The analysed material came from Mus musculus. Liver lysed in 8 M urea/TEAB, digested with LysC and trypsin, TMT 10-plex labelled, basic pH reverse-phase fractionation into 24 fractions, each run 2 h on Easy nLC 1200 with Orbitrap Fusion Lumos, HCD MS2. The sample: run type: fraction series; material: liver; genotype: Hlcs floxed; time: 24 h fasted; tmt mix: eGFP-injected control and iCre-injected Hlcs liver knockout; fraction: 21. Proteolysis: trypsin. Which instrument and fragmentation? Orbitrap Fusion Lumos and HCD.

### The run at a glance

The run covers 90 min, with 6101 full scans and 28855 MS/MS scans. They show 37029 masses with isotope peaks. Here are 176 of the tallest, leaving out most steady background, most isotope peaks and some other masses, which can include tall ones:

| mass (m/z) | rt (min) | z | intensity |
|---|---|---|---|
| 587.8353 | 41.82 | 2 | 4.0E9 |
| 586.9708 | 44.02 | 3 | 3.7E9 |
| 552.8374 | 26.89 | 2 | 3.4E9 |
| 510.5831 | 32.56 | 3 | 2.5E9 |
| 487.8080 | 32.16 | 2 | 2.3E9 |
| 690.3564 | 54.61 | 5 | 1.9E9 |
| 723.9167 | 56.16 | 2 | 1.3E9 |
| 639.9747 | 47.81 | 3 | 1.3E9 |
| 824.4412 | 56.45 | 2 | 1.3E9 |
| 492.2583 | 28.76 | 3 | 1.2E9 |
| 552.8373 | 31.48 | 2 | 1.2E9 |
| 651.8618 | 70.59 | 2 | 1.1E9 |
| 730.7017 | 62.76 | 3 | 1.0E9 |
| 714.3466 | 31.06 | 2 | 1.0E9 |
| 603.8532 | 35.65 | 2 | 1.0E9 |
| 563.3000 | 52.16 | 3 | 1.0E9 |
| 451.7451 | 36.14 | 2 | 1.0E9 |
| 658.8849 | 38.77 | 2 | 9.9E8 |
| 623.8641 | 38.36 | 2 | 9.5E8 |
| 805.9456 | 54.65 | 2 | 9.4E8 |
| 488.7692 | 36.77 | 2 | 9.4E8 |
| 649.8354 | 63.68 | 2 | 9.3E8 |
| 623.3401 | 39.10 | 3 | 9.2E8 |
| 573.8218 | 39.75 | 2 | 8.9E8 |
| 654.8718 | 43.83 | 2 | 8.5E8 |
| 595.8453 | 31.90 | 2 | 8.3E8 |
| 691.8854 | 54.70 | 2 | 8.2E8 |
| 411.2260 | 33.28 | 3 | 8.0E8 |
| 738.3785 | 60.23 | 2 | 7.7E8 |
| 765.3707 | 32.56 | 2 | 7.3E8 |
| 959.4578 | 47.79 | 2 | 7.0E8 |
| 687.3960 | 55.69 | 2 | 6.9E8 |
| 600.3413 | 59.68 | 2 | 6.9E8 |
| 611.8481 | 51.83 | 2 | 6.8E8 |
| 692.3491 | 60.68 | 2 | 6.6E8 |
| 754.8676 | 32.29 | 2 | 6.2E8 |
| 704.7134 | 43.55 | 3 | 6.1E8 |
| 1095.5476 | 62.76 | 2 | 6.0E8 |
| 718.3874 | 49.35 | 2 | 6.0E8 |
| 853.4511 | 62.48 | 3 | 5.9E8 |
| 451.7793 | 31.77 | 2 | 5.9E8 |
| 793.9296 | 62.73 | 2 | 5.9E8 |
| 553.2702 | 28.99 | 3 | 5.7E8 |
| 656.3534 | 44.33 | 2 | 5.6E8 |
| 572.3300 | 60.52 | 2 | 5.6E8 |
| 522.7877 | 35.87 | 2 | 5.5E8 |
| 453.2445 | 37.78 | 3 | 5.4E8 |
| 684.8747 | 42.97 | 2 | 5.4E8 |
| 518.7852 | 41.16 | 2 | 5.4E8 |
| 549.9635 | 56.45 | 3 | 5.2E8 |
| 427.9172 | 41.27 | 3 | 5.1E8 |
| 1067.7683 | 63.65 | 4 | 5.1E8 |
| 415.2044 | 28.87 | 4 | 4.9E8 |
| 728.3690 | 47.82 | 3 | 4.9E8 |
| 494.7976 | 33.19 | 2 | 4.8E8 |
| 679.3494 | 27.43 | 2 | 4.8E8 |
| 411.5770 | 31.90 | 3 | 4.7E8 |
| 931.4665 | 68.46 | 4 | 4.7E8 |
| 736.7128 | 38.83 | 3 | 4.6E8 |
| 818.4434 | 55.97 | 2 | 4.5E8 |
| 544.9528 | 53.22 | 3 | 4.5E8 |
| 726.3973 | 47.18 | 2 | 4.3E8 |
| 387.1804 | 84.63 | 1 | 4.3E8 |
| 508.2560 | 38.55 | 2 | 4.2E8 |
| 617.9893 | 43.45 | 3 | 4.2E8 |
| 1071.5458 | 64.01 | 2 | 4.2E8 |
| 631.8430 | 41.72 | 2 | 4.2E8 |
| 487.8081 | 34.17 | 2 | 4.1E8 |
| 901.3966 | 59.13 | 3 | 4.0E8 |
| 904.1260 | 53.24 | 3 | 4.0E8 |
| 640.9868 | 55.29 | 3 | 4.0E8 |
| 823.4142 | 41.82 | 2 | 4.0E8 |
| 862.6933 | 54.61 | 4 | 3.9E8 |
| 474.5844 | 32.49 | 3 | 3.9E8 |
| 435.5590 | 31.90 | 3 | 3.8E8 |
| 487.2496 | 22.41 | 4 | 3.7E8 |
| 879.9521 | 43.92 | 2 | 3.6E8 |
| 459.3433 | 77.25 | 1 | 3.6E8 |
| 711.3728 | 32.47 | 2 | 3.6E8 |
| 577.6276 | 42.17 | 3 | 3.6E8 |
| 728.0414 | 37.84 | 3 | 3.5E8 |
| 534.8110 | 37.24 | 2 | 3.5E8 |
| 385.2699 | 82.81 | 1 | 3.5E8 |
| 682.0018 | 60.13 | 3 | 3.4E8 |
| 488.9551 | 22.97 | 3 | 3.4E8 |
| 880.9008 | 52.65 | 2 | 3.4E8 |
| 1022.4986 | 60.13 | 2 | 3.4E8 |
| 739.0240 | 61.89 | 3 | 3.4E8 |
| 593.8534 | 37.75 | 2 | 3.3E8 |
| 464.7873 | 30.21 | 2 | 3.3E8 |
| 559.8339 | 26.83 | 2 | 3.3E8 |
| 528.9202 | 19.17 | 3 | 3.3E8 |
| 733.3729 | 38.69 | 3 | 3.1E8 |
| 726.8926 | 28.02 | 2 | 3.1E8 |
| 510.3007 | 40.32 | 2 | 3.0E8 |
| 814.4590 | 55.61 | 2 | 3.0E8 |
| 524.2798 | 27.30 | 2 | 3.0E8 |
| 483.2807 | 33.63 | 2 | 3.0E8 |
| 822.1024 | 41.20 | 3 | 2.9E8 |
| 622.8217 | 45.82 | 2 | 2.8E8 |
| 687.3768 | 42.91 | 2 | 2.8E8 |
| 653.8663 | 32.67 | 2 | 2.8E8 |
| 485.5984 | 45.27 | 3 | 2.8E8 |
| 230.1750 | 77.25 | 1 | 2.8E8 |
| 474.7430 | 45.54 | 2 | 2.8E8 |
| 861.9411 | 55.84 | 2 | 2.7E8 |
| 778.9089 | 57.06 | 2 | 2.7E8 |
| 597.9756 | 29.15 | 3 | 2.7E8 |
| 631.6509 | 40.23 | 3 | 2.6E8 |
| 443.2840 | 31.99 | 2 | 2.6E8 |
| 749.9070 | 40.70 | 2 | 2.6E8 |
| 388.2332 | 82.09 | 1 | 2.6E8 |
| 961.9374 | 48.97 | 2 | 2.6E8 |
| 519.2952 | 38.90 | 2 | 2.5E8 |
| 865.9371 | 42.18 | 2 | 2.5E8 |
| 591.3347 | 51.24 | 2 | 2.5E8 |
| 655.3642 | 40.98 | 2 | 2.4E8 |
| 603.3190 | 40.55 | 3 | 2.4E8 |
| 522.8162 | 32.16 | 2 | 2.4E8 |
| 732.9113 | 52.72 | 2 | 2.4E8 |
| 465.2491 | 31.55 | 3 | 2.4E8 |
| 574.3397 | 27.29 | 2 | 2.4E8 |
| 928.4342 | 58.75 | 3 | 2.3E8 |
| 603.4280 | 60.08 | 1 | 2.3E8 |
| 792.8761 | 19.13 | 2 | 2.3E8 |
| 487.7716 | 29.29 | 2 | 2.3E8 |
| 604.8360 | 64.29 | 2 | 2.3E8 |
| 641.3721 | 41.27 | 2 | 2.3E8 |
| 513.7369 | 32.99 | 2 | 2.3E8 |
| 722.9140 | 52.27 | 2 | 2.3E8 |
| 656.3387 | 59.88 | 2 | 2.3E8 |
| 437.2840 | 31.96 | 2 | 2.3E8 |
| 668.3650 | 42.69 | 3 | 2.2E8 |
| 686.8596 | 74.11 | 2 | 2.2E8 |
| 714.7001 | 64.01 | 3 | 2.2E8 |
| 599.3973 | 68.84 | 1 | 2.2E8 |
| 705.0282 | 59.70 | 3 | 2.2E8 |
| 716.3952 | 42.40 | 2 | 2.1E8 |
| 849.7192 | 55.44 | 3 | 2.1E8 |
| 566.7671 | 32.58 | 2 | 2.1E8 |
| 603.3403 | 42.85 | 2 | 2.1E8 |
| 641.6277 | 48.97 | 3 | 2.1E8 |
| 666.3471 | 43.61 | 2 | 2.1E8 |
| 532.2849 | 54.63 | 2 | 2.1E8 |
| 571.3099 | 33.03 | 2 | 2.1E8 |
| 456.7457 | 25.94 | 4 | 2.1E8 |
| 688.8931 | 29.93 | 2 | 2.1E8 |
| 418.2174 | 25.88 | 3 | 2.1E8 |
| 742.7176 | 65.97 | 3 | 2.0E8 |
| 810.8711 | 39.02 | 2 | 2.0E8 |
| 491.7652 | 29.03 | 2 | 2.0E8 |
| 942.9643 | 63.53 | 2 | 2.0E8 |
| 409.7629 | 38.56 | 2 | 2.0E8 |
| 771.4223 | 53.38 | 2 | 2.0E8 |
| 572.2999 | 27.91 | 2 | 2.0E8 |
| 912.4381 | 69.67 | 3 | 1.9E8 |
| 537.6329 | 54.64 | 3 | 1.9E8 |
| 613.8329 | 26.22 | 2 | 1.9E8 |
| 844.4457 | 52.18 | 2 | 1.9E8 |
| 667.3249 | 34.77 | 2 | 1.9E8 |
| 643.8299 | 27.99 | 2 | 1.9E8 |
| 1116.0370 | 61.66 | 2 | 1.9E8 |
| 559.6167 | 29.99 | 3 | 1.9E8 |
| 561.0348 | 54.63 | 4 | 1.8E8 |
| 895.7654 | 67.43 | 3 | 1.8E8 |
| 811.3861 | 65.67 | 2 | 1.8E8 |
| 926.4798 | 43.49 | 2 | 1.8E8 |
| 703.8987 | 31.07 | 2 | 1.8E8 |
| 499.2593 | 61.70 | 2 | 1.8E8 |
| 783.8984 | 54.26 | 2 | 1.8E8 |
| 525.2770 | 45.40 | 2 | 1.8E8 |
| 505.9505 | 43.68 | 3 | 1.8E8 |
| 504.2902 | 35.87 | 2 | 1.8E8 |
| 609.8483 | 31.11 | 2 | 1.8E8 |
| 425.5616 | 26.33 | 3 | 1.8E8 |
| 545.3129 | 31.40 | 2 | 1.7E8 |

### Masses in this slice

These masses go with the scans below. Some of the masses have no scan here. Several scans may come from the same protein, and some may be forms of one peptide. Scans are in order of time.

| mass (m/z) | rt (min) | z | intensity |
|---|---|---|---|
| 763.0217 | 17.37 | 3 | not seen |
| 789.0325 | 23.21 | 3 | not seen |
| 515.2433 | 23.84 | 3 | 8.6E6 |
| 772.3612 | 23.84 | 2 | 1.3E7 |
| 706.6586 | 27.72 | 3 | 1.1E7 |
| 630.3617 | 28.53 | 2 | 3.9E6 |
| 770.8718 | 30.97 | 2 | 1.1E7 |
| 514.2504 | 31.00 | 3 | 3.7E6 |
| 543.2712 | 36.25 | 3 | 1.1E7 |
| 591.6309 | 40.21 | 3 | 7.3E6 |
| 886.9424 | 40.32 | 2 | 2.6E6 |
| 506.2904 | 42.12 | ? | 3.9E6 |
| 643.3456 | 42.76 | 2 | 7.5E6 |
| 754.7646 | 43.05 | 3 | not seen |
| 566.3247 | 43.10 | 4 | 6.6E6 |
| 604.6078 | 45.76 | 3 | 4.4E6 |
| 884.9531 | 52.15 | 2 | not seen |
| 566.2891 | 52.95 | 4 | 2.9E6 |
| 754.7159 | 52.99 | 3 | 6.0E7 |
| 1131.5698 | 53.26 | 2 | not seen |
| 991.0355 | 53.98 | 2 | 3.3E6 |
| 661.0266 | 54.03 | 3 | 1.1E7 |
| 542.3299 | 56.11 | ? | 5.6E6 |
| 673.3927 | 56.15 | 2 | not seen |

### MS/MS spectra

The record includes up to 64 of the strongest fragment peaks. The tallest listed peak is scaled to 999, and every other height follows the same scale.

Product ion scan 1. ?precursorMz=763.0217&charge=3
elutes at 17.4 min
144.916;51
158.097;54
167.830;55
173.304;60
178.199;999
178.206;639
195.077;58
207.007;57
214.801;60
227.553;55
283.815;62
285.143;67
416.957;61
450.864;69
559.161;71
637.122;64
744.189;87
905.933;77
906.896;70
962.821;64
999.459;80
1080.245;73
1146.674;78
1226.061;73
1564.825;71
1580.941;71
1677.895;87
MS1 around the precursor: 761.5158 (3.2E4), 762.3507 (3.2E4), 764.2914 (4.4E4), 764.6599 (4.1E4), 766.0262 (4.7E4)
What each peak is: no assignments
Best candidate: not identified

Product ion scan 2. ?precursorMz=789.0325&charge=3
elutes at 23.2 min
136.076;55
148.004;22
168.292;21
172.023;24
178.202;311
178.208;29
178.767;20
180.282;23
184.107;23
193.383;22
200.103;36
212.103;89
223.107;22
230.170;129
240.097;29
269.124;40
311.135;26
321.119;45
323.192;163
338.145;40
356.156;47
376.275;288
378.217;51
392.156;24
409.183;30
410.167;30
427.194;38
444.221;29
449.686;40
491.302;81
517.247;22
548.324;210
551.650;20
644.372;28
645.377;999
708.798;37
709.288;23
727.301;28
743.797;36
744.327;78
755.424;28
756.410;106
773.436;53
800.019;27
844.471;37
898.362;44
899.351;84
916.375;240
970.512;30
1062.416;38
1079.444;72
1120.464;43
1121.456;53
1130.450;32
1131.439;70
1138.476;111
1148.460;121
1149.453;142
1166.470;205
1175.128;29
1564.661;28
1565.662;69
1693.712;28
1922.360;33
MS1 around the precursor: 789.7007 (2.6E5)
What each peak is:
136.08 → immonium Y
184.11 → int(PN-CO)
200.10 → int(AQ)
212.10 → int(PN)
230.17 → tag ion
240.10 → b2-NH3
269.12 → int(PNG)
323.19 → y4++
356.16 → int(SPNG)
376.28 → y1
378.22 → y5-H2O++
427.19 → int(PNGSA)
449.69 → b8-H2O++
491.30 → y2
548.32 → y3
645.38 → y4
708.80 → b13-H2O++
709.29 → b13-NH3++
727.30 → b6-NH3
744.33 → b6
755.42 → y5-H2O
756.41 → y5-NH3
773.44 → y5
844.47 → y6
898.36 → b8-H2O
899.35 → b8-NH3
916.38 → b8
970.51 → y8-H2O
1062.42 → b9-NH3
1079.44 → b9
1138.48 → a10
1148.46 → b10-H2O
1149.45 → b10-NH3
1166.47 → b10
Best candidate: QQSREDGDYSPNGSAQPGDK(tmt) - very high

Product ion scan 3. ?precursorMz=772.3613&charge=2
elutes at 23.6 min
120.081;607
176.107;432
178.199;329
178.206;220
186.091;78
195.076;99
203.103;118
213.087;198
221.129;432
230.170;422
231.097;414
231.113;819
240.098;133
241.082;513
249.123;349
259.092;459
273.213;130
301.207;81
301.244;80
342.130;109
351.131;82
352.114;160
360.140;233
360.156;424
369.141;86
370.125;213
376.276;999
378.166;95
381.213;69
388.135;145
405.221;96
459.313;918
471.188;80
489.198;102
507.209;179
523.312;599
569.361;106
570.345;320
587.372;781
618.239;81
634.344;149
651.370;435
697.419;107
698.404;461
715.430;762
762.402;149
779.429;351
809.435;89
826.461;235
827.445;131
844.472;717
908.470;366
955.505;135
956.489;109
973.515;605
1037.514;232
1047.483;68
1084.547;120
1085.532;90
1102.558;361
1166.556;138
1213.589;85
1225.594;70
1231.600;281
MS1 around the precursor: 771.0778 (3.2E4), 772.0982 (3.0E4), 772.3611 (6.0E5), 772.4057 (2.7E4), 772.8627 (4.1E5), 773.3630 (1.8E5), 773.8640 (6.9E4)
What each peak is:
120.08 → immonium F
221.13 → a2
230.17 → tag ion
231.11 → b2-H2O
249.12 → b2
342.13 → int(TEE-H2O)
360.14 → int(TEE)
360.16 → b3-H2O
370.13 → int(EEE-H2O)
376.28 → y1
378.17 → b3
388.14 → int(EEE)
459.31 → y2-CH4SO
489.20 → b4-H2O
507.21 → b4
523.31 → y2
587.37 → y3-CH4SO
618.24 → b5-H2O
634.34 → y3-NH3
651.37 → y3
715.43 → y4-CH4SO
762.40 → y4-NH3
779.43 → y4
844.47 → y5-CH4SO
908.47 → y5
973.52 → y6-CH4SO
1037.51 → y6
1102.56 → y7-CH4SO
1166.56 → y7
1231.60 → y8-CH4SO
Best candidate: FTEEEEQQM(ox)K(tmt) - very high

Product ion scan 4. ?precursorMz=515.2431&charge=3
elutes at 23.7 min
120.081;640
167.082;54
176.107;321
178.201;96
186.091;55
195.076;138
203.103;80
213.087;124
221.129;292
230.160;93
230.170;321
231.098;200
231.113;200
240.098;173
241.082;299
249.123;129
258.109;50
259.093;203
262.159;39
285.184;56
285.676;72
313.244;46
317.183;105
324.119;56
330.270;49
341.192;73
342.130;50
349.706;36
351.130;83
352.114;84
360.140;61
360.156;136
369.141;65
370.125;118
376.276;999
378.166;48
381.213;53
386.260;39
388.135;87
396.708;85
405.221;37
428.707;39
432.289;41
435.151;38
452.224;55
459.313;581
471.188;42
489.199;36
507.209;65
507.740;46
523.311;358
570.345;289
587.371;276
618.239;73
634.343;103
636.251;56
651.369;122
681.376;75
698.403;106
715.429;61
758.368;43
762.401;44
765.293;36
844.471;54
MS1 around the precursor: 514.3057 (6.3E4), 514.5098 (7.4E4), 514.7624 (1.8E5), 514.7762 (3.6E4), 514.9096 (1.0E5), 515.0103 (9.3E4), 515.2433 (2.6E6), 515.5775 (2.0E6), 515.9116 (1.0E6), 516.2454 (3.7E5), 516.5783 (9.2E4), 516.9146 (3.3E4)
The same neutral mass as scan 3, in a different charge state and at about the same time. Shared peaks include scan 3's b2, b3, b4, y1, y2 and y3.
What each peak is:
120.08 → immonium F
221.13 → a2
230.16 → y2-CH4SO++
230.17 → tag ion
231.11 → b2-H2O
249.12 → b2
262.16 → y2++
342.13 → int(TEE-H2O)
360.14 → int(TEE)
360.16 → b3-H2O
370.13 → int(EEE-H2O)
376.28 → y1
378.17 → b3
388.14 → int(EEE)
459.31 → y2-CH4SO
489.20 → b4-H2O
507.21 → b4
523.31 → y2
587.37 → y3-CH4SO
618.24 → b5-H2O
634.34 → y3-NH3
636.25 → b5
651.37 → y3
715.43 → y4-CH4SO
762.40 → y4-NH3
765.29 → b6
844.47 → y5-CH4SO
Best candidate: FTEEEEQQM(ox)K(tmt) - very high

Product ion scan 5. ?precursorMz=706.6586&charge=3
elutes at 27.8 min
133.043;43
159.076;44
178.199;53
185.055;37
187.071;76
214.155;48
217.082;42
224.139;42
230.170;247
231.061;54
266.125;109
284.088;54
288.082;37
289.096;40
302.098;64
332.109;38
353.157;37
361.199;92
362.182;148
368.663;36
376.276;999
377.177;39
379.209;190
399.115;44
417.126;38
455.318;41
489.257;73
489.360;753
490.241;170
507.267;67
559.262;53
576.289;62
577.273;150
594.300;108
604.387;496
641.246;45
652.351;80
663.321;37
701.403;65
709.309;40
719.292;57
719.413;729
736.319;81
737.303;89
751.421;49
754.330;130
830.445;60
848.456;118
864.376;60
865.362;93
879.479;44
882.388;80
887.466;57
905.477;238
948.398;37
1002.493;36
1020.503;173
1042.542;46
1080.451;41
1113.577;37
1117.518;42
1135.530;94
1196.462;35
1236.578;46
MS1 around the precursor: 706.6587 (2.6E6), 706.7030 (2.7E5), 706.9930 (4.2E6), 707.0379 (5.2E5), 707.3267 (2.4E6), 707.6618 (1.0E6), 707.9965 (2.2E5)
What each peak is:
133.04 → immonium C(cam)
159.08 → int(GE-CO)
187.07 → int(GE)
214.16 → a2
217.08 → int(TD)
224.14 → b2-H2O
230.17 → tag ion
231.06 → int(DD)
266.13 → int(HQ)
284.09 → int(DGE-H2O)
288.08 → int(DDG)
289.10 → int(C(cam)Q)
302.10 → int(DGE)
332.11 → int(TDD)
353.16 → int(HQS)
361.20 → b3-H2O
362.18 → b3-NH3
368.66 → b6-H2O++
376.28 → y1
379.21 → b3
417.13 → int(DDGE)
489.26 → b4-H2O
489.36 → y2
490.24 → b4-NH3
507.27 → b4
559.26 → y8-H2O++
576.29 → b5-H2O
577.27 → b5-NH3
594.30 → b5
604.39 → y3
701.40 → y4-H2O
719.41 → y4
736.32 → b6-H2O
737.30 → b6-NH3
754.33 → b6
830.45 → y5-H2O
848.46 → y5
864.38 → b7-H2O
865.36 → b7-NH3
882.39 → b7
887.47 → y6-H2O
905.48 → y6
1002.49 → y7-H2O
1020.50 → y7
1080.45 → b9-H2O
1117.52 → y8-H2O
1135.53 → y8
1196.46 → b10-NH3
1236.58 → y9
Best candidate: QLHQSC(cam)QTDDGEDDLK(tmt) - very high

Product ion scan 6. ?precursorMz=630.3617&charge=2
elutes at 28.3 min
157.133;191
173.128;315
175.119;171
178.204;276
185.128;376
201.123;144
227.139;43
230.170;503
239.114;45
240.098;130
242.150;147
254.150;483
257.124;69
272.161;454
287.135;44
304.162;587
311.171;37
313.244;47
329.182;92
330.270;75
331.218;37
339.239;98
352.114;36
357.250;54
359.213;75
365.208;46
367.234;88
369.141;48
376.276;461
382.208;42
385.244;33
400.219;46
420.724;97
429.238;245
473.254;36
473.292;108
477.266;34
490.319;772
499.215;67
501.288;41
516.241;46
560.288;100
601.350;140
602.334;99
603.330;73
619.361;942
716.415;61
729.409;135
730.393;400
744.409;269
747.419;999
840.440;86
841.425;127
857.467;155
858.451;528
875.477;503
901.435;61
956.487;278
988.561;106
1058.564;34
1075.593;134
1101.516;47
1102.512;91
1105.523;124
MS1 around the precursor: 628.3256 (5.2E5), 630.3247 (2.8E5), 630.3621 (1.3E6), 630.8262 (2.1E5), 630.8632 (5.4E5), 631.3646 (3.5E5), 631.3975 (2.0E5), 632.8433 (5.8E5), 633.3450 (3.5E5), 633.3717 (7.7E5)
What each peak is:
157.13 → a2
173.13 → int(SL-CO)
185.13 → b2
201.12 → int(SL)
230.17 → tag ion
242.15 → int(LQ)
254.15 → b3-H2O
257.12 → int(QQ)
272.16 → b3
311.17 → int(SLQ-H2O)
329.18 → int(SLQ)
357.25 → a4
365.21 → y4-H2O++
367.23 → b4-H2O
376.28 → y1
385.24 → b4
400.22 → int(ASLQ)
429.24 → y5-H2O++
473.29 → y2-NH3
490.32 → y2
601.35 → y3-H2O
602.33 → y3-NH3
619.36 → y3
729.41 → y4-H2O
730.39 → y4-NH3
747.42 → y4
857.47 → y5-H2O
858.45 → y5-NH3
875.48 → y5
988.56 → y6
1058.56 → y7-NH3
1075.59 → y7
Best candidate: LASLQQENK(tmt) - very high

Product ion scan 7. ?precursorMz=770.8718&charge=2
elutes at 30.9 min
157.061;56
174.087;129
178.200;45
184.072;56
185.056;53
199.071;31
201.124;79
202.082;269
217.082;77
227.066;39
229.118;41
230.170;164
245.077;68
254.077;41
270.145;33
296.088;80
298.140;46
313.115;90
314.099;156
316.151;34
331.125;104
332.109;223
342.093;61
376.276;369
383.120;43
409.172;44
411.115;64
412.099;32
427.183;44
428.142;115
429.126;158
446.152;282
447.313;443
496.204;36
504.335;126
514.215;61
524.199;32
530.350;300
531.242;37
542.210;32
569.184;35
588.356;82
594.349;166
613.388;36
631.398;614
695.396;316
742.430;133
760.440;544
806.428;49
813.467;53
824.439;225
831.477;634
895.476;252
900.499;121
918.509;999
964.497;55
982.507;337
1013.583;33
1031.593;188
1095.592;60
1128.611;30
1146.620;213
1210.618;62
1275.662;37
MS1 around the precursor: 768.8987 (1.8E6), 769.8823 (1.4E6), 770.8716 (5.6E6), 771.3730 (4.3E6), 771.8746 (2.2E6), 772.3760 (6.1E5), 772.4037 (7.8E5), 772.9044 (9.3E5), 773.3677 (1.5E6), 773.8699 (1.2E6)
What each peak is:
174.09 → a2
184.07 → b2-H2O
185.06 → b2-NH3
202.08 → b2
230.17 → tag ion
298.14 → int(DLS-H2O)
313.12 → b3-H2O
314.10 → b3-NH3
316.15 → int(DLS)
331.13 → b3
332.11 → int(SED)
376.28 → y1
428.14 → b4-H2O
429.13 → b4-NH3
446.15 → b4
447.31 → y2
530.35 → y3-CH4SO
542.21 → b5-NH3
594.35 → y3
631.40 → y4-CH4SO
695.40 → y4
760.44 → y5-CH4SO
806.43 → y5-H2O
824.44 → y5
831.48 → y6-CH4SO
895.48 → y6
918.51 → y7-CH4SO
964.50 → y7-H2O
982.51 → y7
1031.59 → y8-CH4SO
1095.59 → y8
1146.62 → y9-CH4SO
1210.62 → y9
1275.66 → y10-CH4SO
Best candidate: NSEDLSAETM(ox)AK(tmt) - very high

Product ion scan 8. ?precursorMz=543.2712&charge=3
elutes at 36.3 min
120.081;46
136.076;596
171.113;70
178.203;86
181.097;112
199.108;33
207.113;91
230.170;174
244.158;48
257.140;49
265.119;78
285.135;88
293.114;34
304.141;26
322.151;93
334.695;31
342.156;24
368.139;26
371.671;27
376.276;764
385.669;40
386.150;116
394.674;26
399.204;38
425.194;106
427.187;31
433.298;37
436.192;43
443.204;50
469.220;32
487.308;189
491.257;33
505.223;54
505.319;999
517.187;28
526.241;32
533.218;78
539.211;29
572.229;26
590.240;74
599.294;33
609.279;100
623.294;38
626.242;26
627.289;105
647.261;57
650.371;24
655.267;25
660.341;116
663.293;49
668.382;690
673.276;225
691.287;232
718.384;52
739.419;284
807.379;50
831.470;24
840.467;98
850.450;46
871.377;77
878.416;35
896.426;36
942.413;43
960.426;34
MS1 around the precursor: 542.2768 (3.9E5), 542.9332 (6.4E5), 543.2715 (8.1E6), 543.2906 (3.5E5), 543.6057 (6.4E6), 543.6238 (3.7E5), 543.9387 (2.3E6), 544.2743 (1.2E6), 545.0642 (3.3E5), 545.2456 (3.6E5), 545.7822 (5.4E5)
What each peak is:
120.08 → immonium F
136.08 → immonium Y
171.11 → int(TP-CO)
181.10 → int(TP-H2O)
199.11 → int(TP)
230.17 → tag ion
244.16 → y2-H2O++
257.14 → int(HF-CO)
265.12 → int(YE-CO)
285.14 → int(HF)
293.11 → int(YE)
322.15 → b3-CH4SO
334.70 → y3++
342.16 → int(HFG)
368.14 → b3-H2O
376.28 → y1
385.67 → b7-H2O++
386.15 → b3
394.67 → b7++
436.19 → b8-H2O++
443.20 → int(HFGT)
469.22 → b4-CH4SO
487.31 → y2-H2O
505.22 → a4
505.32 → y2
526.24 → b5-CH4SO
533.22 → b4
572.23 → b5-H2O
590.24 → b5
627.29 → b6-CH4SO
650.37 → y3-H2O
663.29 → a6
668.38 → y3
673.28 → b6-H2O
691.29 → b6
739.42 → y4
840.47 → y5
871.38 → b8-H2O
896.43 → b9-CH4SO
942.41 → b9-H2O
960.43 → b9
Best candidate: TM(ox)HFGTPTAYEK(tmt) - high / TMH(ox)FGTPTAYEK(tmt) - very low

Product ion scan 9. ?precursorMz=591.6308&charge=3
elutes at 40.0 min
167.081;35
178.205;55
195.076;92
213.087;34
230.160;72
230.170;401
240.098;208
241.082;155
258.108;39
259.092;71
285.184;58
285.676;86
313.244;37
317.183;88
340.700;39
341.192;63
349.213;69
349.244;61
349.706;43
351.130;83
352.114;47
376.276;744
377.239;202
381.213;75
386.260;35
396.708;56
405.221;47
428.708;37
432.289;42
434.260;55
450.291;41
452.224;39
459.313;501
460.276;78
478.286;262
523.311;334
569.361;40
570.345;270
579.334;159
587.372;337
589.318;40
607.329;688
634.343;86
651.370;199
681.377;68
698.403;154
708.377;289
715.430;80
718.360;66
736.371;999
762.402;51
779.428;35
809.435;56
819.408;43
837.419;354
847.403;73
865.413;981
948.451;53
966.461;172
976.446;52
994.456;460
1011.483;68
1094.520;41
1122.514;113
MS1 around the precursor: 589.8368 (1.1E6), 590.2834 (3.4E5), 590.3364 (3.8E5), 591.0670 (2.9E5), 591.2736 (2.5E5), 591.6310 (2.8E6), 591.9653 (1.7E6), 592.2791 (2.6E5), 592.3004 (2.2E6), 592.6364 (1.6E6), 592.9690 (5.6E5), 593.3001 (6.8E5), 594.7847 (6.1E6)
Compared with scan 3, this peptide measures about 229.16 Da heavier. Recurring here: that scan's y1, y2, y3 and y4. Shifted by that mass: scan 3's b2 to 478.29, b3 to 607.33, b4 to 736.37.
What each peak is:
230.17 → tag ion
240.10 → int(EQ-H2O)
241.08 → int(EE-H2O)
258.11 → int(EQ)
259.09 → int(EE)
349.24 → a1
376.28 → y1
377.24 → b1
450.29 → a2
459.31 → y2-CH4SO
460.28 → b2-H2O
478.29 → b2
523.31 → y2
579.33 → a3
587.37 → y3-CH4SO
589.32 → b3-H2O
607.33 → b3
634.34 → y3-NH3
651.37 → y3
708.38 → a4
715.43 → y4-CH4SO
718.36 → b4-H2O
736.37 → b4
762.40 → y4-NH3
779.43 → y4
837.42 → a5
847.40 → b5-H2O
865.41 → b5
966.46 → a6
976.45 → b6-H2O
994.46 → b6
1094.52 → a7
1122.51 → b7
Best candidate: (tmt)-FTEEEEQQM(ox)K(tmt) - very high

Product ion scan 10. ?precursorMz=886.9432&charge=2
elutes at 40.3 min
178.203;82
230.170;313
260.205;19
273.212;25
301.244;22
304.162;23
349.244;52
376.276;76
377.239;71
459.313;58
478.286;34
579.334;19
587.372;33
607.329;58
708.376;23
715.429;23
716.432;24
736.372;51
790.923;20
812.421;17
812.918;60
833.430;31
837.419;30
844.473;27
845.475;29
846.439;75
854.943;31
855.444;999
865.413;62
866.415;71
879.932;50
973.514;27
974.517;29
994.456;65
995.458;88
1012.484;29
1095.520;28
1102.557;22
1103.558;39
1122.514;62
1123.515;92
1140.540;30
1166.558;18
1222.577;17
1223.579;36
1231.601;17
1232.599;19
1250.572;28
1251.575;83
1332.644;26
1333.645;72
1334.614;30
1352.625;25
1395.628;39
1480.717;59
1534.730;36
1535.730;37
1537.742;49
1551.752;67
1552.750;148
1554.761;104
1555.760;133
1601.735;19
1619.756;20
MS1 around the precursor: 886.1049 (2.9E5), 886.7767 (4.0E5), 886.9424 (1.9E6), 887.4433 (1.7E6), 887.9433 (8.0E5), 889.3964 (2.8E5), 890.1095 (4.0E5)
The same neutral mass as scan 9, in a different charge state and at about the same time. Recurring here: scan 9's b1, b2, b3, b4, b5, b6, b7 and y1.
What each peak is:
230.17 → tag ion
349.24 → a1
376.28 → y1
377.24 → b1
459.31 → y2-CH4SO
478.29 → b2
579.33 → a3
587.37 → y3-CH4SO
607.33 → b3
708.38 → a4
715.43 → y4-CH4SO
736.37 → b4
837.42 → a5
844.47 → y5-CH4SO
845.48 → y5-CH4SO iso1
854.94 → prec-CH4SO++
865.41 → b5
973.51 → y6-CH4SO
974.52 → y6-CH4SO iso1
994.46 → b6
1102.56 → y7-CH4SO
1122.51 → b7
1166.56 → y7
1222.58 → a8
1231.60 → y8-CH4SO
1232.60 → y8-CH4SO iso1
1250.57 → b8
1332.64 → y9-CH4SO
Best candidate: (tmt)-FTEEEEQQM(ox)K(tmt) - high

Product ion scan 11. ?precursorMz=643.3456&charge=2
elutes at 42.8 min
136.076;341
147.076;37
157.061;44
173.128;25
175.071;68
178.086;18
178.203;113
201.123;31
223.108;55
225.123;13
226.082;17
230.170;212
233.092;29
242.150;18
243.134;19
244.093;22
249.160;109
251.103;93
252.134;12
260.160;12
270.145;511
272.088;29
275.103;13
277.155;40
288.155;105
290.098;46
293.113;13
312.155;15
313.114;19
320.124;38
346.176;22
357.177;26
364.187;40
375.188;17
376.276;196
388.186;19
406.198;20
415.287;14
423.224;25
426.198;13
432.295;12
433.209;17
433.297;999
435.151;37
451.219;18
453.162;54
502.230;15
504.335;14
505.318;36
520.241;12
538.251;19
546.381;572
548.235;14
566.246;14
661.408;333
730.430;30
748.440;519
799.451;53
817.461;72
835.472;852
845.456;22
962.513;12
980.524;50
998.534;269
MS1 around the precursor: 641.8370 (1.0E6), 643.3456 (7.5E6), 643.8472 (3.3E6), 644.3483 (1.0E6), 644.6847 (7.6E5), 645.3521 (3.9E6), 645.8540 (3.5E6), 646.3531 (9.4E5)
What each peak is:
136.08 → immonium Y
147.08 → a2
157.06 → b2-H2O
173.13 → int(SL-CO)
175.07 → b2
201.12 → int(SL)
223.11 → int(YS-CO)
230.17 → tag ion
233.09 → int(YS-H2O)
249.16 → int(LY-CO)
251.10 → int(YS)
260.16 → a3
270.15 → b3-H2O
272.09 → int(SSD-H2O)
277.16 → int(LY)
288.16 → b3
290.10 → int(SSD)
346.18 → int(SLY-H2O)
364.19 → int(SLY)
376.28 → y1
415.29 → y2-H2O
423.22 → a4
433.21 → b4-H2O
433.30 → y2
451.22 → b4
453.16 → int(YSSD)
520.24 → b5-H2O
538.25 → b5
546.38 → y3
661.41 → y4
730.43 → y5-H2O
748.44 → y5
817.46 → y6-H2O
835.47 → y6
980.52 → y7-H2O
998.53 → y7
Best candidate: SSLYSSDIGK(tmt) - very high

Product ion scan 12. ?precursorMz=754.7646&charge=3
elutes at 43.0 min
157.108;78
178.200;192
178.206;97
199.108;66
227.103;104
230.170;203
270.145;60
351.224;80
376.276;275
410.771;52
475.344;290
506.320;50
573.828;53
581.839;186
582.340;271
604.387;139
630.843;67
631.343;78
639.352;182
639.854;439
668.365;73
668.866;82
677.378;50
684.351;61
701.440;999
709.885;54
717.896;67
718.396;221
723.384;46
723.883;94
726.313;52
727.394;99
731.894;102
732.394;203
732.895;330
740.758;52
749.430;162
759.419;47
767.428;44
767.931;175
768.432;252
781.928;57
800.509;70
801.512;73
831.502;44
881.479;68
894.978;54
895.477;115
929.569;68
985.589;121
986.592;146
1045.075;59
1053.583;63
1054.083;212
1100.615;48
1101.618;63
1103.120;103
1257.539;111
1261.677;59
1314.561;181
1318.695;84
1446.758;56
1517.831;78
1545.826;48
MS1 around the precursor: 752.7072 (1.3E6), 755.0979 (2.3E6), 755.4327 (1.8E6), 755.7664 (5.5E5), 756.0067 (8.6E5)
What each peak is:
230.17 → tag ion
351.22 → y4++
376.28 → y1
475.34 → y2
506.32 → b4-NH3
581.84 → b10++
604.39 → y3
630.84 → b11-NH3++
631.34 → b11-NH3++ iso1
639.35 → b11++
701.44 → y4
723.38 → b13-NH3++
731.89 → b13++
800.51 → y5
929.57 → b8-NH3
985.59 → y7
986.59 → y7 iso1
1045.08 → y17-NH3++
1053.58 → y17++
1100.62 → y8
1101.62 → y8 iso1
Best candidate: RPLRPQVVTDDGQVPEVK(tmt) - high

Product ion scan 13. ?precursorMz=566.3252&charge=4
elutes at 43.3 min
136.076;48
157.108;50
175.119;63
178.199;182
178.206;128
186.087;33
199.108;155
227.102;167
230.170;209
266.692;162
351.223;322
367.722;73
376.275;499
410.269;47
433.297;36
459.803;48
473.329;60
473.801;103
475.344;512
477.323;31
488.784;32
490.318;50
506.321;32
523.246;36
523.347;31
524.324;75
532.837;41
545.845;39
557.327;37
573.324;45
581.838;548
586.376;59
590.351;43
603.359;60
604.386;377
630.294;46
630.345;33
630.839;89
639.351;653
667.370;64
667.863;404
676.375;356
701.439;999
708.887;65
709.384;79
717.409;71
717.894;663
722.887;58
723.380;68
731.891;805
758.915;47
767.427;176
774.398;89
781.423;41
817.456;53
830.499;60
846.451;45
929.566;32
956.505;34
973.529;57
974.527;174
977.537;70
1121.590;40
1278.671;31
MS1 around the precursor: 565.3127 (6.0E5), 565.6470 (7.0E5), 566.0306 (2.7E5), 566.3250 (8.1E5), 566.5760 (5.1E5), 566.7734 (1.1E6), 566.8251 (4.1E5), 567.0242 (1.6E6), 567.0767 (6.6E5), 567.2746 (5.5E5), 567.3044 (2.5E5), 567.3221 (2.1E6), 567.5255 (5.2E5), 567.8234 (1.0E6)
Same neutral mass as scan 12, in a different charge state and at about the same time. Shared peaks include scan 12's b10++, b11++, b13++, y1, y2, y3, y4 and y4++.
What each peak is:
175.12 → b4+++
186.09 → int(GQ)
199.11 → int(PE-CO)
227.10 → int(PE)
230.17 → tag ion
351.22 → y4++
376.28 → y1
473.80 → b8++
475.34 → y2
506.32 → b4-NH3
523.35 → b4
524.32 → b9++
573.32 → b10-NH3++
581.84 → b10++
586.38 → y3-H2O
604.39 → y3
630.35 → b11-H2O++
630.84 → b11-NH3++
639.35 → b11++
667.86 → b12++
701.44 → y4
722.89 → b13-H2O++
723.38 → b13-NH3++
731.89 → b13++
781.42 → b14++
830.50 → b7-NH3
929.57 → b8-NH3
Best candidate: RPLRPQVVTDDGQVPEVK(tmt) - very high

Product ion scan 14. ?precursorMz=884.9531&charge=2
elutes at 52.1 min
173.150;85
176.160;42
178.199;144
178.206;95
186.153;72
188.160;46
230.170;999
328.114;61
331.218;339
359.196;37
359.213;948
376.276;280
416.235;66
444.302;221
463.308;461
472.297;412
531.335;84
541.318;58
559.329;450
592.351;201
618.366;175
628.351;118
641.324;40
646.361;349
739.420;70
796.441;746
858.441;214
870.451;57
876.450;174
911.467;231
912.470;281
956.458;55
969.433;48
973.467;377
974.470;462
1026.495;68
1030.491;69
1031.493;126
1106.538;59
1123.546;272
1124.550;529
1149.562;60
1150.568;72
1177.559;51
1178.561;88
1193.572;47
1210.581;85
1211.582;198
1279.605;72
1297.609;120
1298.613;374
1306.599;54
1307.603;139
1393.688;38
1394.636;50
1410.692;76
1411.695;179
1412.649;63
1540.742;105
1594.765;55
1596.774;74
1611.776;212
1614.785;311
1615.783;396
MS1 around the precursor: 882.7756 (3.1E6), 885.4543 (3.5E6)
What each peak is:
230.17 → tag ion
328.11 → int(PDD)
331.22 → a1
359.21 → b1
376.28 → y1
444.30 → a2
463.31 → y2
472.30 → b2
531.34 → a3
541.32 → b3-H2O
559.33 → b3
592.35 → y3
618.37 → a4
628.35 → b4-H2O
646.36 → b4
739.42 → y4
796.44 → y5
858.44 → b6
911.47 → y6
973.47 → b7
974.47 → b7 iso1
1026.50 → y7
1030.49 → b8
1123.55 → y8
1149.56 → a9
1150.57 → a9 iso1
1177.56 → b9
1210.58 → y9
1279.61 → y10-H2O
1297.61 → y10
1306.60 → b10
1410.69 → y11
Best candidate: (tmt)-EISSPDDGFESK(tmt) - very high

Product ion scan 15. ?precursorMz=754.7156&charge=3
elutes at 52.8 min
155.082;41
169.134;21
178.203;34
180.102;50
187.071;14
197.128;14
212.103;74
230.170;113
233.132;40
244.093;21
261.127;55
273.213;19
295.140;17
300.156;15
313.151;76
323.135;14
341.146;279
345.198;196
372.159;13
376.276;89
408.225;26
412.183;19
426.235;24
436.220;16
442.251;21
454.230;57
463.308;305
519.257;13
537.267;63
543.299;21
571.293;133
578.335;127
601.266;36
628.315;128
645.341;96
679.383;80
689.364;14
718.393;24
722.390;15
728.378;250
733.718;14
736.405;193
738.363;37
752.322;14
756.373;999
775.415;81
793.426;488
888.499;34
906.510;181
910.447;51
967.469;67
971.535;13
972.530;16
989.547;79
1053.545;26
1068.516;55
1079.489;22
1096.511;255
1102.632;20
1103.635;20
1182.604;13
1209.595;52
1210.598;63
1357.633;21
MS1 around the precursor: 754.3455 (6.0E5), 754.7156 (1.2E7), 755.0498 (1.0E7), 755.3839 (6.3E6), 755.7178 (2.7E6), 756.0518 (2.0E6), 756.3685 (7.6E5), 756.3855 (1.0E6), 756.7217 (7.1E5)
What each peak is:
155.08 → int(PG)
187.07 → int(EG)
212.10 → int(PGG)
230.17 → tag ion
233.13 → int(LM(ox)-CO)
244.09 → int(GGE)
261.13 → int(LM(ox))
300.16 → int(GEL)
341.15 → int(PGGE)
345.20 → b1
376.28 → y1
412.18 → int(PEGQ)
442.25 → b2
454.23 → int(PGGEL)
463.31 → y2
543.30 → a3
571.29 → b3
578.34 → y3
601.27 → int(PGGELM(ox))
628.32 → b4
679.38 → y4
718.39 → y5-H2O
728.38 → a5
736.41 → y5
738.36 → b5-H2O
756.37 → b5
775.42 → y6-H2O
793.43 → y6
888.50 → y7-H2O
906.51 → y7
910.45 → b7
967.47 → b8
989.55 → y8-CH4SO
1053.55 → y8
1068.52 → a9
1079.49 → b9-NH3
1096.51 → b9
1102.63 → y9-CH4SO
1103.64 → y9-CH4SO iso1
1209.60 → b10
1210.60 → b10 iso1
Best candidate: (tmt)-DPEGQPGGELM(ox)LGGTDSK(tmt) - very high

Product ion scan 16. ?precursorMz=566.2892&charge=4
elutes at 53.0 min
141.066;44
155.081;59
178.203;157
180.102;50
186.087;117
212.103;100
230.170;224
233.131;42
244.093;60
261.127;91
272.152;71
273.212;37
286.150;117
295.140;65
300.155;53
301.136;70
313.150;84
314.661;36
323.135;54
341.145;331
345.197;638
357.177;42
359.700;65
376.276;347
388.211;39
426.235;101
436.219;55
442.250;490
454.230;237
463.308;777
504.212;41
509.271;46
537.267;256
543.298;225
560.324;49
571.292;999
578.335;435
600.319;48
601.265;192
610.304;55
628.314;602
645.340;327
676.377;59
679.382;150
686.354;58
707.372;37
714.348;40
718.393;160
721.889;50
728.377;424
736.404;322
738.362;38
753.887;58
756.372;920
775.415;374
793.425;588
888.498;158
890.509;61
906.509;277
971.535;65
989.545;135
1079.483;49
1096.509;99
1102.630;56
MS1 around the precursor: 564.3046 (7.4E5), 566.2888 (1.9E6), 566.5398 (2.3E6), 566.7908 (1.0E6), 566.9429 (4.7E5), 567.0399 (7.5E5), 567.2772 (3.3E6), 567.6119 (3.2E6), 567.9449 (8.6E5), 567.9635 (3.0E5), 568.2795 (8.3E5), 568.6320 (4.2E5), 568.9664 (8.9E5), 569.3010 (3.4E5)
The same neutral mass as scan 15, in a different charge state and at about the same time. Shared peaks include scan 15's b9, y1, y2, y3, y4, y5, y6 and y7.
What each peak is:
155.08 → int(PG)
186.09 → int(GQ)
212.10 → int(PGG)
230.17 → tag ion
233.13 → int(LM(ox)-CO)
244.09 → int(GGE)
261.13 → int(LM(ox))
300.16 → int(GEL)
341.15 → int(PGGE)
345.20 → b1
357.18 → int(GGEL)
359.70 → y5-H2O++
376.28 → y1
388.21 → y6-H2O++
442.25 → b2
454.23 → int(PGGEL)
463.31 → y2
543.30 → a3
560.32 → y3-H2O
571.29 → b3
578.34 → y3
600.32 → a4
601.27 → int(PGGELM(ox))
610.30 → b4-H2O
628.31 → b4
679.38 → y4
718.39 → y5-H2O
721.89 → y13-CH4SO++
728.38 → a5
736.40 → y5
738.36 → b5-H2O
753.89 → y13++
756.37 → b5
775.42 → y6-H2O
793.43 → y6
888.50 → y7-H2O
906.51 → y7
989.55 → y8-CH4SO
1079.48 → b9-NH3
1096.51 → b9
1102.63 → y9-CH4SO
Best candidate: (tmt)-DPEGQPGGELM(ox)LGGTDSK(tmt) - very high

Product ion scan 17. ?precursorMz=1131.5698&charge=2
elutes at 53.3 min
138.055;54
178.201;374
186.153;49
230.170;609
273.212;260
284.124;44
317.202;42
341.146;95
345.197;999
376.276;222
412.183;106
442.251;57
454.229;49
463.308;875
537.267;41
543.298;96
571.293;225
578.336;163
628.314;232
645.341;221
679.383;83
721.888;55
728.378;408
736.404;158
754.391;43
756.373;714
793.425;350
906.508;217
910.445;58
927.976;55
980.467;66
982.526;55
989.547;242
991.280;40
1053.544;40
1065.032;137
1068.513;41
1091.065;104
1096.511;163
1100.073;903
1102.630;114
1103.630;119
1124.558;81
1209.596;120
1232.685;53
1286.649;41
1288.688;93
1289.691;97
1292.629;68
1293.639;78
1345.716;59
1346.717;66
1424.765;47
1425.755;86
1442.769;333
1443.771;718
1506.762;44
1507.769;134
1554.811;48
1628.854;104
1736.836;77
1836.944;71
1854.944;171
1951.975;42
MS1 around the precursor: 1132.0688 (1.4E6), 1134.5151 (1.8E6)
Same neutral mass as scan 15, at another charge and at about the same time. Shared peaks include scan 15's y1, y2, y3, y4, y5, y6, y7 and y8.
What each peak is:
230.17 → tag ion
284.12 → int(PEG)
317.20 → a1
341.15 → int(PGGE)
345.20 → b1
376.28 → y1
412.18 → int(PEGQ)
442.25 → b2
454.23 → int(PGGEL)
463.31 → y2
543.30 → a3
571.29 → b3
578.34 → y3
628.31 → b4
679.38 → y4
728.38 → a5
736.40 → y5
756.37 → b5
793.43 → y6
906.51 → y7
910.45 → b7
989.55 → y8-CH4SO
1053.54 → y8
1068.51 → a9
1096.51 → b9
1102.63 → y9-CH4SO
1103.63 → y9-CH4SO iso1
1209.60 → b10
1288.69 → y11-CH4SO
1289.69 → y11-CH4SO iso1
1292.63 → b11-CH4SO
1293.64 → b11-CH4SO iso1
1345.72 → y12-CH4SO
1346.72 → y12-CH4SO iso1
1442.77 → y13-CH4SO
1506.76 → y13
Best candidate: (tmt)-DPEGQPGGELM(ox)LGGTDSK(tmt) - very high

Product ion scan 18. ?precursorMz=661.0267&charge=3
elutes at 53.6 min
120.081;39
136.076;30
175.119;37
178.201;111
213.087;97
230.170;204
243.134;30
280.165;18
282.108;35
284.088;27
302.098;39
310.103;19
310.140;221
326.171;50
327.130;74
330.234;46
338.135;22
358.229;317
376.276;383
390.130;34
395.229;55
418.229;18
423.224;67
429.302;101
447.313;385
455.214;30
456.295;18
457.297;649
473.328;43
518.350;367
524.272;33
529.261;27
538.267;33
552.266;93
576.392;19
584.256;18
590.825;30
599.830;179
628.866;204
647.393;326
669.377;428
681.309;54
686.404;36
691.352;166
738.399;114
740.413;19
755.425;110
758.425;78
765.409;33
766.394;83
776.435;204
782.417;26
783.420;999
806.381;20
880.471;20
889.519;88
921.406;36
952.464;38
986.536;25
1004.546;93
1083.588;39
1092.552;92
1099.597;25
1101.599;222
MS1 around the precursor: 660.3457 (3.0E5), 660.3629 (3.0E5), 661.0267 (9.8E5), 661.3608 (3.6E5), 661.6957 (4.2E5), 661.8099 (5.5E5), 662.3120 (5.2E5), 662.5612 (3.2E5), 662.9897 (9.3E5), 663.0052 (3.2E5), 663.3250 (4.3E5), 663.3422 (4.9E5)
What each peak is:
213.09 → int(PD)
230.17 → tag ion
243.13 → int(LE)
310.14 → int(PPD)
326.17 → int(PDL)
327.13 → int(PDN)
330.23 → a1
358.23 → b1
376.28 → y1
423.22 → int(PPDL)
429.30 → a2
447.31 → y2
455.21 → int(PDLE)
457.30 → b2
518.35 → y3
552.27 → int(PPDLE)
584.26 → int(PDLEE)
590.83 → y9-H2O++
599.83 → y9++
647.39 → y4
669.38 → b4
681.31 → int(PPDLEE)
755.43 → a5
758.43 → y5-H2O
765.41 → b5-H2O
766.39 → b5-NH3
776.44 → y5
783.42 → b5
880.47 → b6
889.52 → y6
986.54 → y7-H2O
1004.55 → y7
1083.59 → y8-H2O
1092.55 → b8
1101.60 → y8
Best candidate: (tmt)-QVPDNPPDLEEAAK(tmt) - very high

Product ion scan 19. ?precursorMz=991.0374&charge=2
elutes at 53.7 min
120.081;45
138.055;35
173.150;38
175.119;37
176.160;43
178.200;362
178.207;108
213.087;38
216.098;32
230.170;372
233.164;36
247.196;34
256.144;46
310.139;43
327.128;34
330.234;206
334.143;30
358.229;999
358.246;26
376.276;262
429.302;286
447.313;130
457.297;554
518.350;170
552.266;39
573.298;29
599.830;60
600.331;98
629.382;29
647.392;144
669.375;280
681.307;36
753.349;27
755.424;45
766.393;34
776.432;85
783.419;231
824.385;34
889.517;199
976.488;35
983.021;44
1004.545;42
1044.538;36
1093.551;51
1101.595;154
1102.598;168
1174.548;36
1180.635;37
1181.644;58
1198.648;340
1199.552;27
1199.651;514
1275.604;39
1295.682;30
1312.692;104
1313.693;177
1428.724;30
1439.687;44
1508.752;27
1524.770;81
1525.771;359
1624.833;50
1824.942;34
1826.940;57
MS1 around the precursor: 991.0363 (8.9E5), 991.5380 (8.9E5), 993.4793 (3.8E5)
Same neutral mass as scan 18, in a different charge state and at about the same time. Shared peaks include that scan's y2, y3, y4, y5, y6, y7, y8 and y9++.
What each peak is:
213.09 → int(PD)
230.17 → tag ion
310.14 → int(PPD)
327.13 → int(PDN)
330.23 → a1
358.23 → b1
376.28 → y1
429.30 → a2
447.31 → y2
457.30 → b2
518.35 → y3
552.27 → int(PPDLE)
599.83 → y9++
629.38 → y4-H2O
647.39 → y4
669.38 → b4
681.31 → int(PPDLEE)
755.42 → a5
766.39 → b5-NH3
776.43 → y5
783.42 → b5
889.52 → y6
1004.55 → y7
1101.60 → y8
1102.60 → y8 iso1
1180.64 → y9-H2O
1198.65 → y9
1312.69 → y10
1524.77 → y12
Best candidate: (tmt)-QVPDNPPDLEEAAK(tmt) - very high

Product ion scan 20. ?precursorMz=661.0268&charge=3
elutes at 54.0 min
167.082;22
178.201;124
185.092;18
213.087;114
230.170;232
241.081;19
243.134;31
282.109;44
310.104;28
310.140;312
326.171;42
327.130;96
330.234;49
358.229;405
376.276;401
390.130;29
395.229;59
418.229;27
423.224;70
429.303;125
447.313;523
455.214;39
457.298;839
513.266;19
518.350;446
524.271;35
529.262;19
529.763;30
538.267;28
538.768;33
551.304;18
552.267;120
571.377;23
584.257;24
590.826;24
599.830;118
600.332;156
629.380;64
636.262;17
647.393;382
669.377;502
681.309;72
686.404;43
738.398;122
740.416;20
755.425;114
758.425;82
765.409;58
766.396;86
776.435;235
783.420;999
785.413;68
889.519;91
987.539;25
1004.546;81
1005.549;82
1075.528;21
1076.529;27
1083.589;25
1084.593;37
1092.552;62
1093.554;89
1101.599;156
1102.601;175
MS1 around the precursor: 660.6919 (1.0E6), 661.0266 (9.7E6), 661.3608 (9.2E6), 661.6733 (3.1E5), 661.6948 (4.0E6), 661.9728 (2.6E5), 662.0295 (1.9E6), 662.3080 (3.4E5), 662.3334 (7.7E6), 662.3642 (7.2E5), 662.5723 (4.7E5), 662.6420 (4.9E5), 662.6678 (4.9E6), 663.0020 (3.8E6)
Same precursor as scan 18 and at about the same time. The peaks in common include that scan's y2, y3, y4, y5, y6, y7, y8 and y9++.
What each peak is:
185.09 → int(PD-CO)
213.09 → int(PD)
230.17 → tag ion
243.13 → int(LE)
310.14 → int(PPD)
326.17 → int(PDL)
327.13 → int(PDN)
330.23 → a1
358.23 → b1
376.28 → y1
423.22 → int(PPDL)
429.30 → a2
447.31 → y2
455.21 → int(PDLE)
457.30 → b2
518.35 → y3
551.30 → y8++
552.27 → int(PPDLE)
584.26 → int(PDLEE)
590.83 → y9-H2O++
599.83 → y9++
600.33 → y9++ iso1
629.38 → y4-H2O
636.26 → int(PDNPPD)
647.39 → y4
669.38 → b4
681.31 → int(PPDLEE)
755.43 → a5
758.43 → y5-H2O
765.41 → b5-H2O
766.40 → b5-NH3
776.44 → y5
783.42 → b5
889.52 → y6
1004.55 → y7
1005.55 → y7 iso1
1075.53 → b8-NH3
1076.53 → b8-NH3 iso1
1083.59 → y8-H2O
1092.55 → b8
1101.60 → y8
1102.60 → y8 iso1
Best candidate: (tmt)-QVPDNPPDLEEAAK(tmt) - very high

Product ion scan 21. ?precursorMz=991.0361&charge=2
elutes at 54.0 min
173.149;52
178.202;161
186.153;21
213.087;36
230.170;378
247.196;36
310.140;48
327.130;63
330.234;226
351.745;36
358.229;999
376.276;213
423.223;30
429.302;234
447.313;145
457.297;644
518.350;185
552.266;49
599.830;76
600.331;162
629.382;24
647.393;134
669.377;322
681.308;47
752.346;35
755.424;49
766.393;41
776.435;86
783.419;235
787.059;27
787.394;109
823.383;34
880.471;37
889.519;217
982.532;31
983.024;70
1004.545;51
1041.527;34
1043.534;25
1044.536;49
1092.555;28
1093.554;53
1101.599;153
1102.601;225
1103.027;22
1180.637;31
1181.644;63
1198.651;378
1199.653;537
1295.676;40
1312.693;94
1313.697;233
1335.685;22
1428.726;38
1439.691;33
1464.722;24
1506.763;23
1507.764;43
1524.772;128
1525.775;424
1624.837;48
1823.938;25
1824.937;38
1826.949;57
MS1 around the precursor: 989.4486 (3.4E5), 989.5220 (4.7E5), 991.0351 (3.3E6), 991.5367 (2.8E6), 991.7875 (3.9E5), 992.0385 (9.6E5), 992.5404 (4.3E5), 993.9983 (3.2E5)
The same neutral mass as scan 18, at another charge and at about the same time. The peaks in common include that scan's y2, y3, y4, y5, y6, y7, y8 and y9++.
What each peak is:
213.09 → int(PD)
230.17 → tag ion
310.14 → int(PPD)
327.13 → int(PDN)
330.23 → a1
358.23 → b1
376.28 → y1
423.22 → int(PPDL)
429.30 → a2
447.31 → y2
457.30 → b2
518.35 → y3
552.27 → int(PPDLE)
599.83 → y9++
629.38 → y4-H2O
647.39 → y4
669.38 → b4
681.31 → int(PPDLEE)
755.42 → a5
766.39 → b5-NH3
776.44 → y5
783.42 → b5
880.47 → b6
889.52 → y6
982.53 → prec-NH3++
1004.55 → y7
1092.56 → b8
1101.60 → y8
1180.64 → y9-H2O
1198.65 → y9
1199.65 → y9 iso1
1295.68 → y10-NH3
1312.69 → y10
1506.76 → y12-H2O
1524.77 → y12
Best candidate: (tmt)-QVPDNPPDLEEAAK(tmt) - very high

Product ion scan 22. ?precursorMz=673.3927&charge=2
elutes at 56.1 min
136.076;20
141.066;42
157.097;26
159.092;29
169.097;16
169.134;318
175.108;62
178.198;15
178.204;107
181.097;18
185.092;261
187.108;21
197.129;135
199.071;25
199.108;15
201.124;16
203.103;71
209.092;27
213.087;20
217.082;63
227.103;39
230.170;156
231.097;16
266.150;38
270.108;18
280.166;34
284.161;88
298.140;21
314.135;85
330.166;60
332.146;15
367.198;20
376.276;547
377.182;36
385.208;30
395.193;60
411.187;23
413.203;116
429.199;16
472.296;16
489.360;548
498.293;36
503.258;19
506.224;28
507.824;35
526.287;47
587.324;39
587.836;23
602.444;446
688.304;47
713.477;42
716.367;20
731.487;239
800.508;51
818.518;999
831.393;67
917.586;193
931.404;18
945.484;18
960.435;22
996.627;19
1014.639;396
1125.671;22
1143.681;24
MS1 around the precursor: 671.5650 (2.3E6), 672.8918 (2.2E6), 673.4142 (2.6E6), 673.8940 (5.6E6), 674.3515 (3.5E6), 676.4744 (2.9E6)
What each peak is:
169.10 → int(VS-H2O)
169.13 → int(PV-CO)
175.11 → a2
185.09 → b2-H2O
187.11 → int(VS)
197.13 → int(PV)
199.07 → int(SE-H2O)
199.11 → int(EP-CO)
203.10 → b2
209.09 → int(EP-H2O)
213.09 → int(TE-H2O)
217.08 → int(SE)
227.10 → int(EP)
230.17 → tag ion
231.10 → int(TE)
266.15 → int(PVS-H2O)
284.16 → int(PVS)
314.14 → b3-H2O
330.17 → int(SEL)
332.15 → b3
376.28 → y1
411.19 → b4-H2O
413.20 → int(EPVS)
429.20 → b4
489.36 → y2
507.82 → y7++
526.29 → int(PVSEL)
602.44 → y3
713.48 → y4-H2O
731.49 → y4
800.51 → y5-H2O
818.52 → y5
917.59 → y6
996.63 → y7-H2O
1014.64 → y7
1125.67 → y8-H2O
1143.68 → y8
Best candidate: TTEPVSELLK(tmt) - very high

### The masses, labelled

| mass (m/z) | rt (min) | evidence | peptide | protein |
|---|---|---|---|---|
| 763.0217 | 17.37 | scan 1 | no label | - |
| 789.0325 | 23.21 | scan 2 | QQSREDGDYSPNGSAQPGDK(tmt) | Dhtkd1 |
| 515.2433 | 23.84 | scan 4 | FTEEEEQQM(ox)K(tmt) | Prodh |
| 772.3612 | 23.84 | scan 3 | FTEEEEQQM(ox)K(tmt) | Prodh |
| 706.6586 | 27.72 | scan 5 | QLHQSC(cam)QTDDGEDDLK(tmt) | Cops2 |
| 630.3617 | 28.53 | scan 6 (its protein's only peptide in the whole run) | LASLQQENK(tmt) | Ccdc6 (rests on one peptide) |
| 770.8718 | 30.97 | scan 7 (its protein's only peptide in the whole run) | NSEDLSAETM(ox)AK(tmt) | Ppme1 (rests on one peptide) |
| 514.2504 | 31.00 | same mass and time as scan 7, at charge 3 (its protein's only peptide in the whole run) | NSEDLSAETM(ox)AK(tmt) | Ppme1 (rests on one peptide) |
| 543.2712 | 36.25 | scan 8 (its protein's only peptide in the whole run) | TM(ox)HFGTPTAYEK(tmt) (site uncertain) | Xpnpep1 (rests on one peptide) |
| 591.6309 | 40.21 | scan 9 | (tmt)-FTEEEEQQM(ox)K(tmt) | Prodh |
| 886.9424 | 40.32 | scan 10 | (tmt)-FTEEEEQQM(ox)K(tmt) | Prodh |
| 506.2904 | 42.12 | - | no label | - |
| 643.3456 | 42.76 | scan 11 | SSLYSSDIGK(tmt) | Dhtkd1 |
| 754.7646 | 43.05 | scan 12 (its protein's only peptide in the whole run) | RPLRPQVVTDDGQVPEVK(tmt) | Apmap (rests on one peptide) |
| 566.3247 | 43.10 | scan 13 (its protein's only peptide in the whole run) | RPLRPQVVTDDGQVPEVK(tmt) | Apmap (rests on one peptide) |
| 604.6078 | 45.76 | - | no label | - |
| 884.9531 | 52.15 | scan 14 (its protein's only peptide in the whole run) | (tmt)-EISSPDDGFESK(tmt) | Naalad2 (rests on one peptide) |
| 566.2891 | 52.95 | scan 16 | (tmt)-DPEGQPGGELM(ox)LGGTDSK(tmt) | Ctsd |
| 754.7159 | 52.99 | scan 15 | (tmt)-DPEGQPGGELM(ox)LGGTDSK(tmt) | Ctsd |
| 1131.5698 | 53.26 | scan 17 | (tmt)-DPEGQPGGELM(ox)LGGTDSK(tmt) | Ctsd |
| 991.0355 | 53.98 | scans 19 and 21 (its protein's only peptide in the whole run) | (tmt)-QVPDNPPDLEEAAK(tmt) | Fcgr2 (rests on one peptide) |
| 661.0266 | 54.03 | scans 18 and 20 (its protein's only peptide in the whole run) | (tmt)-QVPDNPPDLEEAAK(tmt) | Fcgr2 (rests on one peptide) |
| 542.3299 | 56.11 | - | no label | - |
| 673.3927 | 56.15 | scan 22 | TTEPVSELLK(tmt) | Ctsd |

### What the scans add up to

- Scans 2 and 11: 2 peptides of 2-oxoadipate dehydrogenase complex component E1 (Dhtkd1, A2ATU0). These scans cover residues 306-325 and 380-389 of its 921 residues.
- Scans 15, 16, 17 and 22: 2 peptides of Cathepsin D (Ctsd, P18242). These scans cover residues 63-72 and 234-251 of its 410 residues.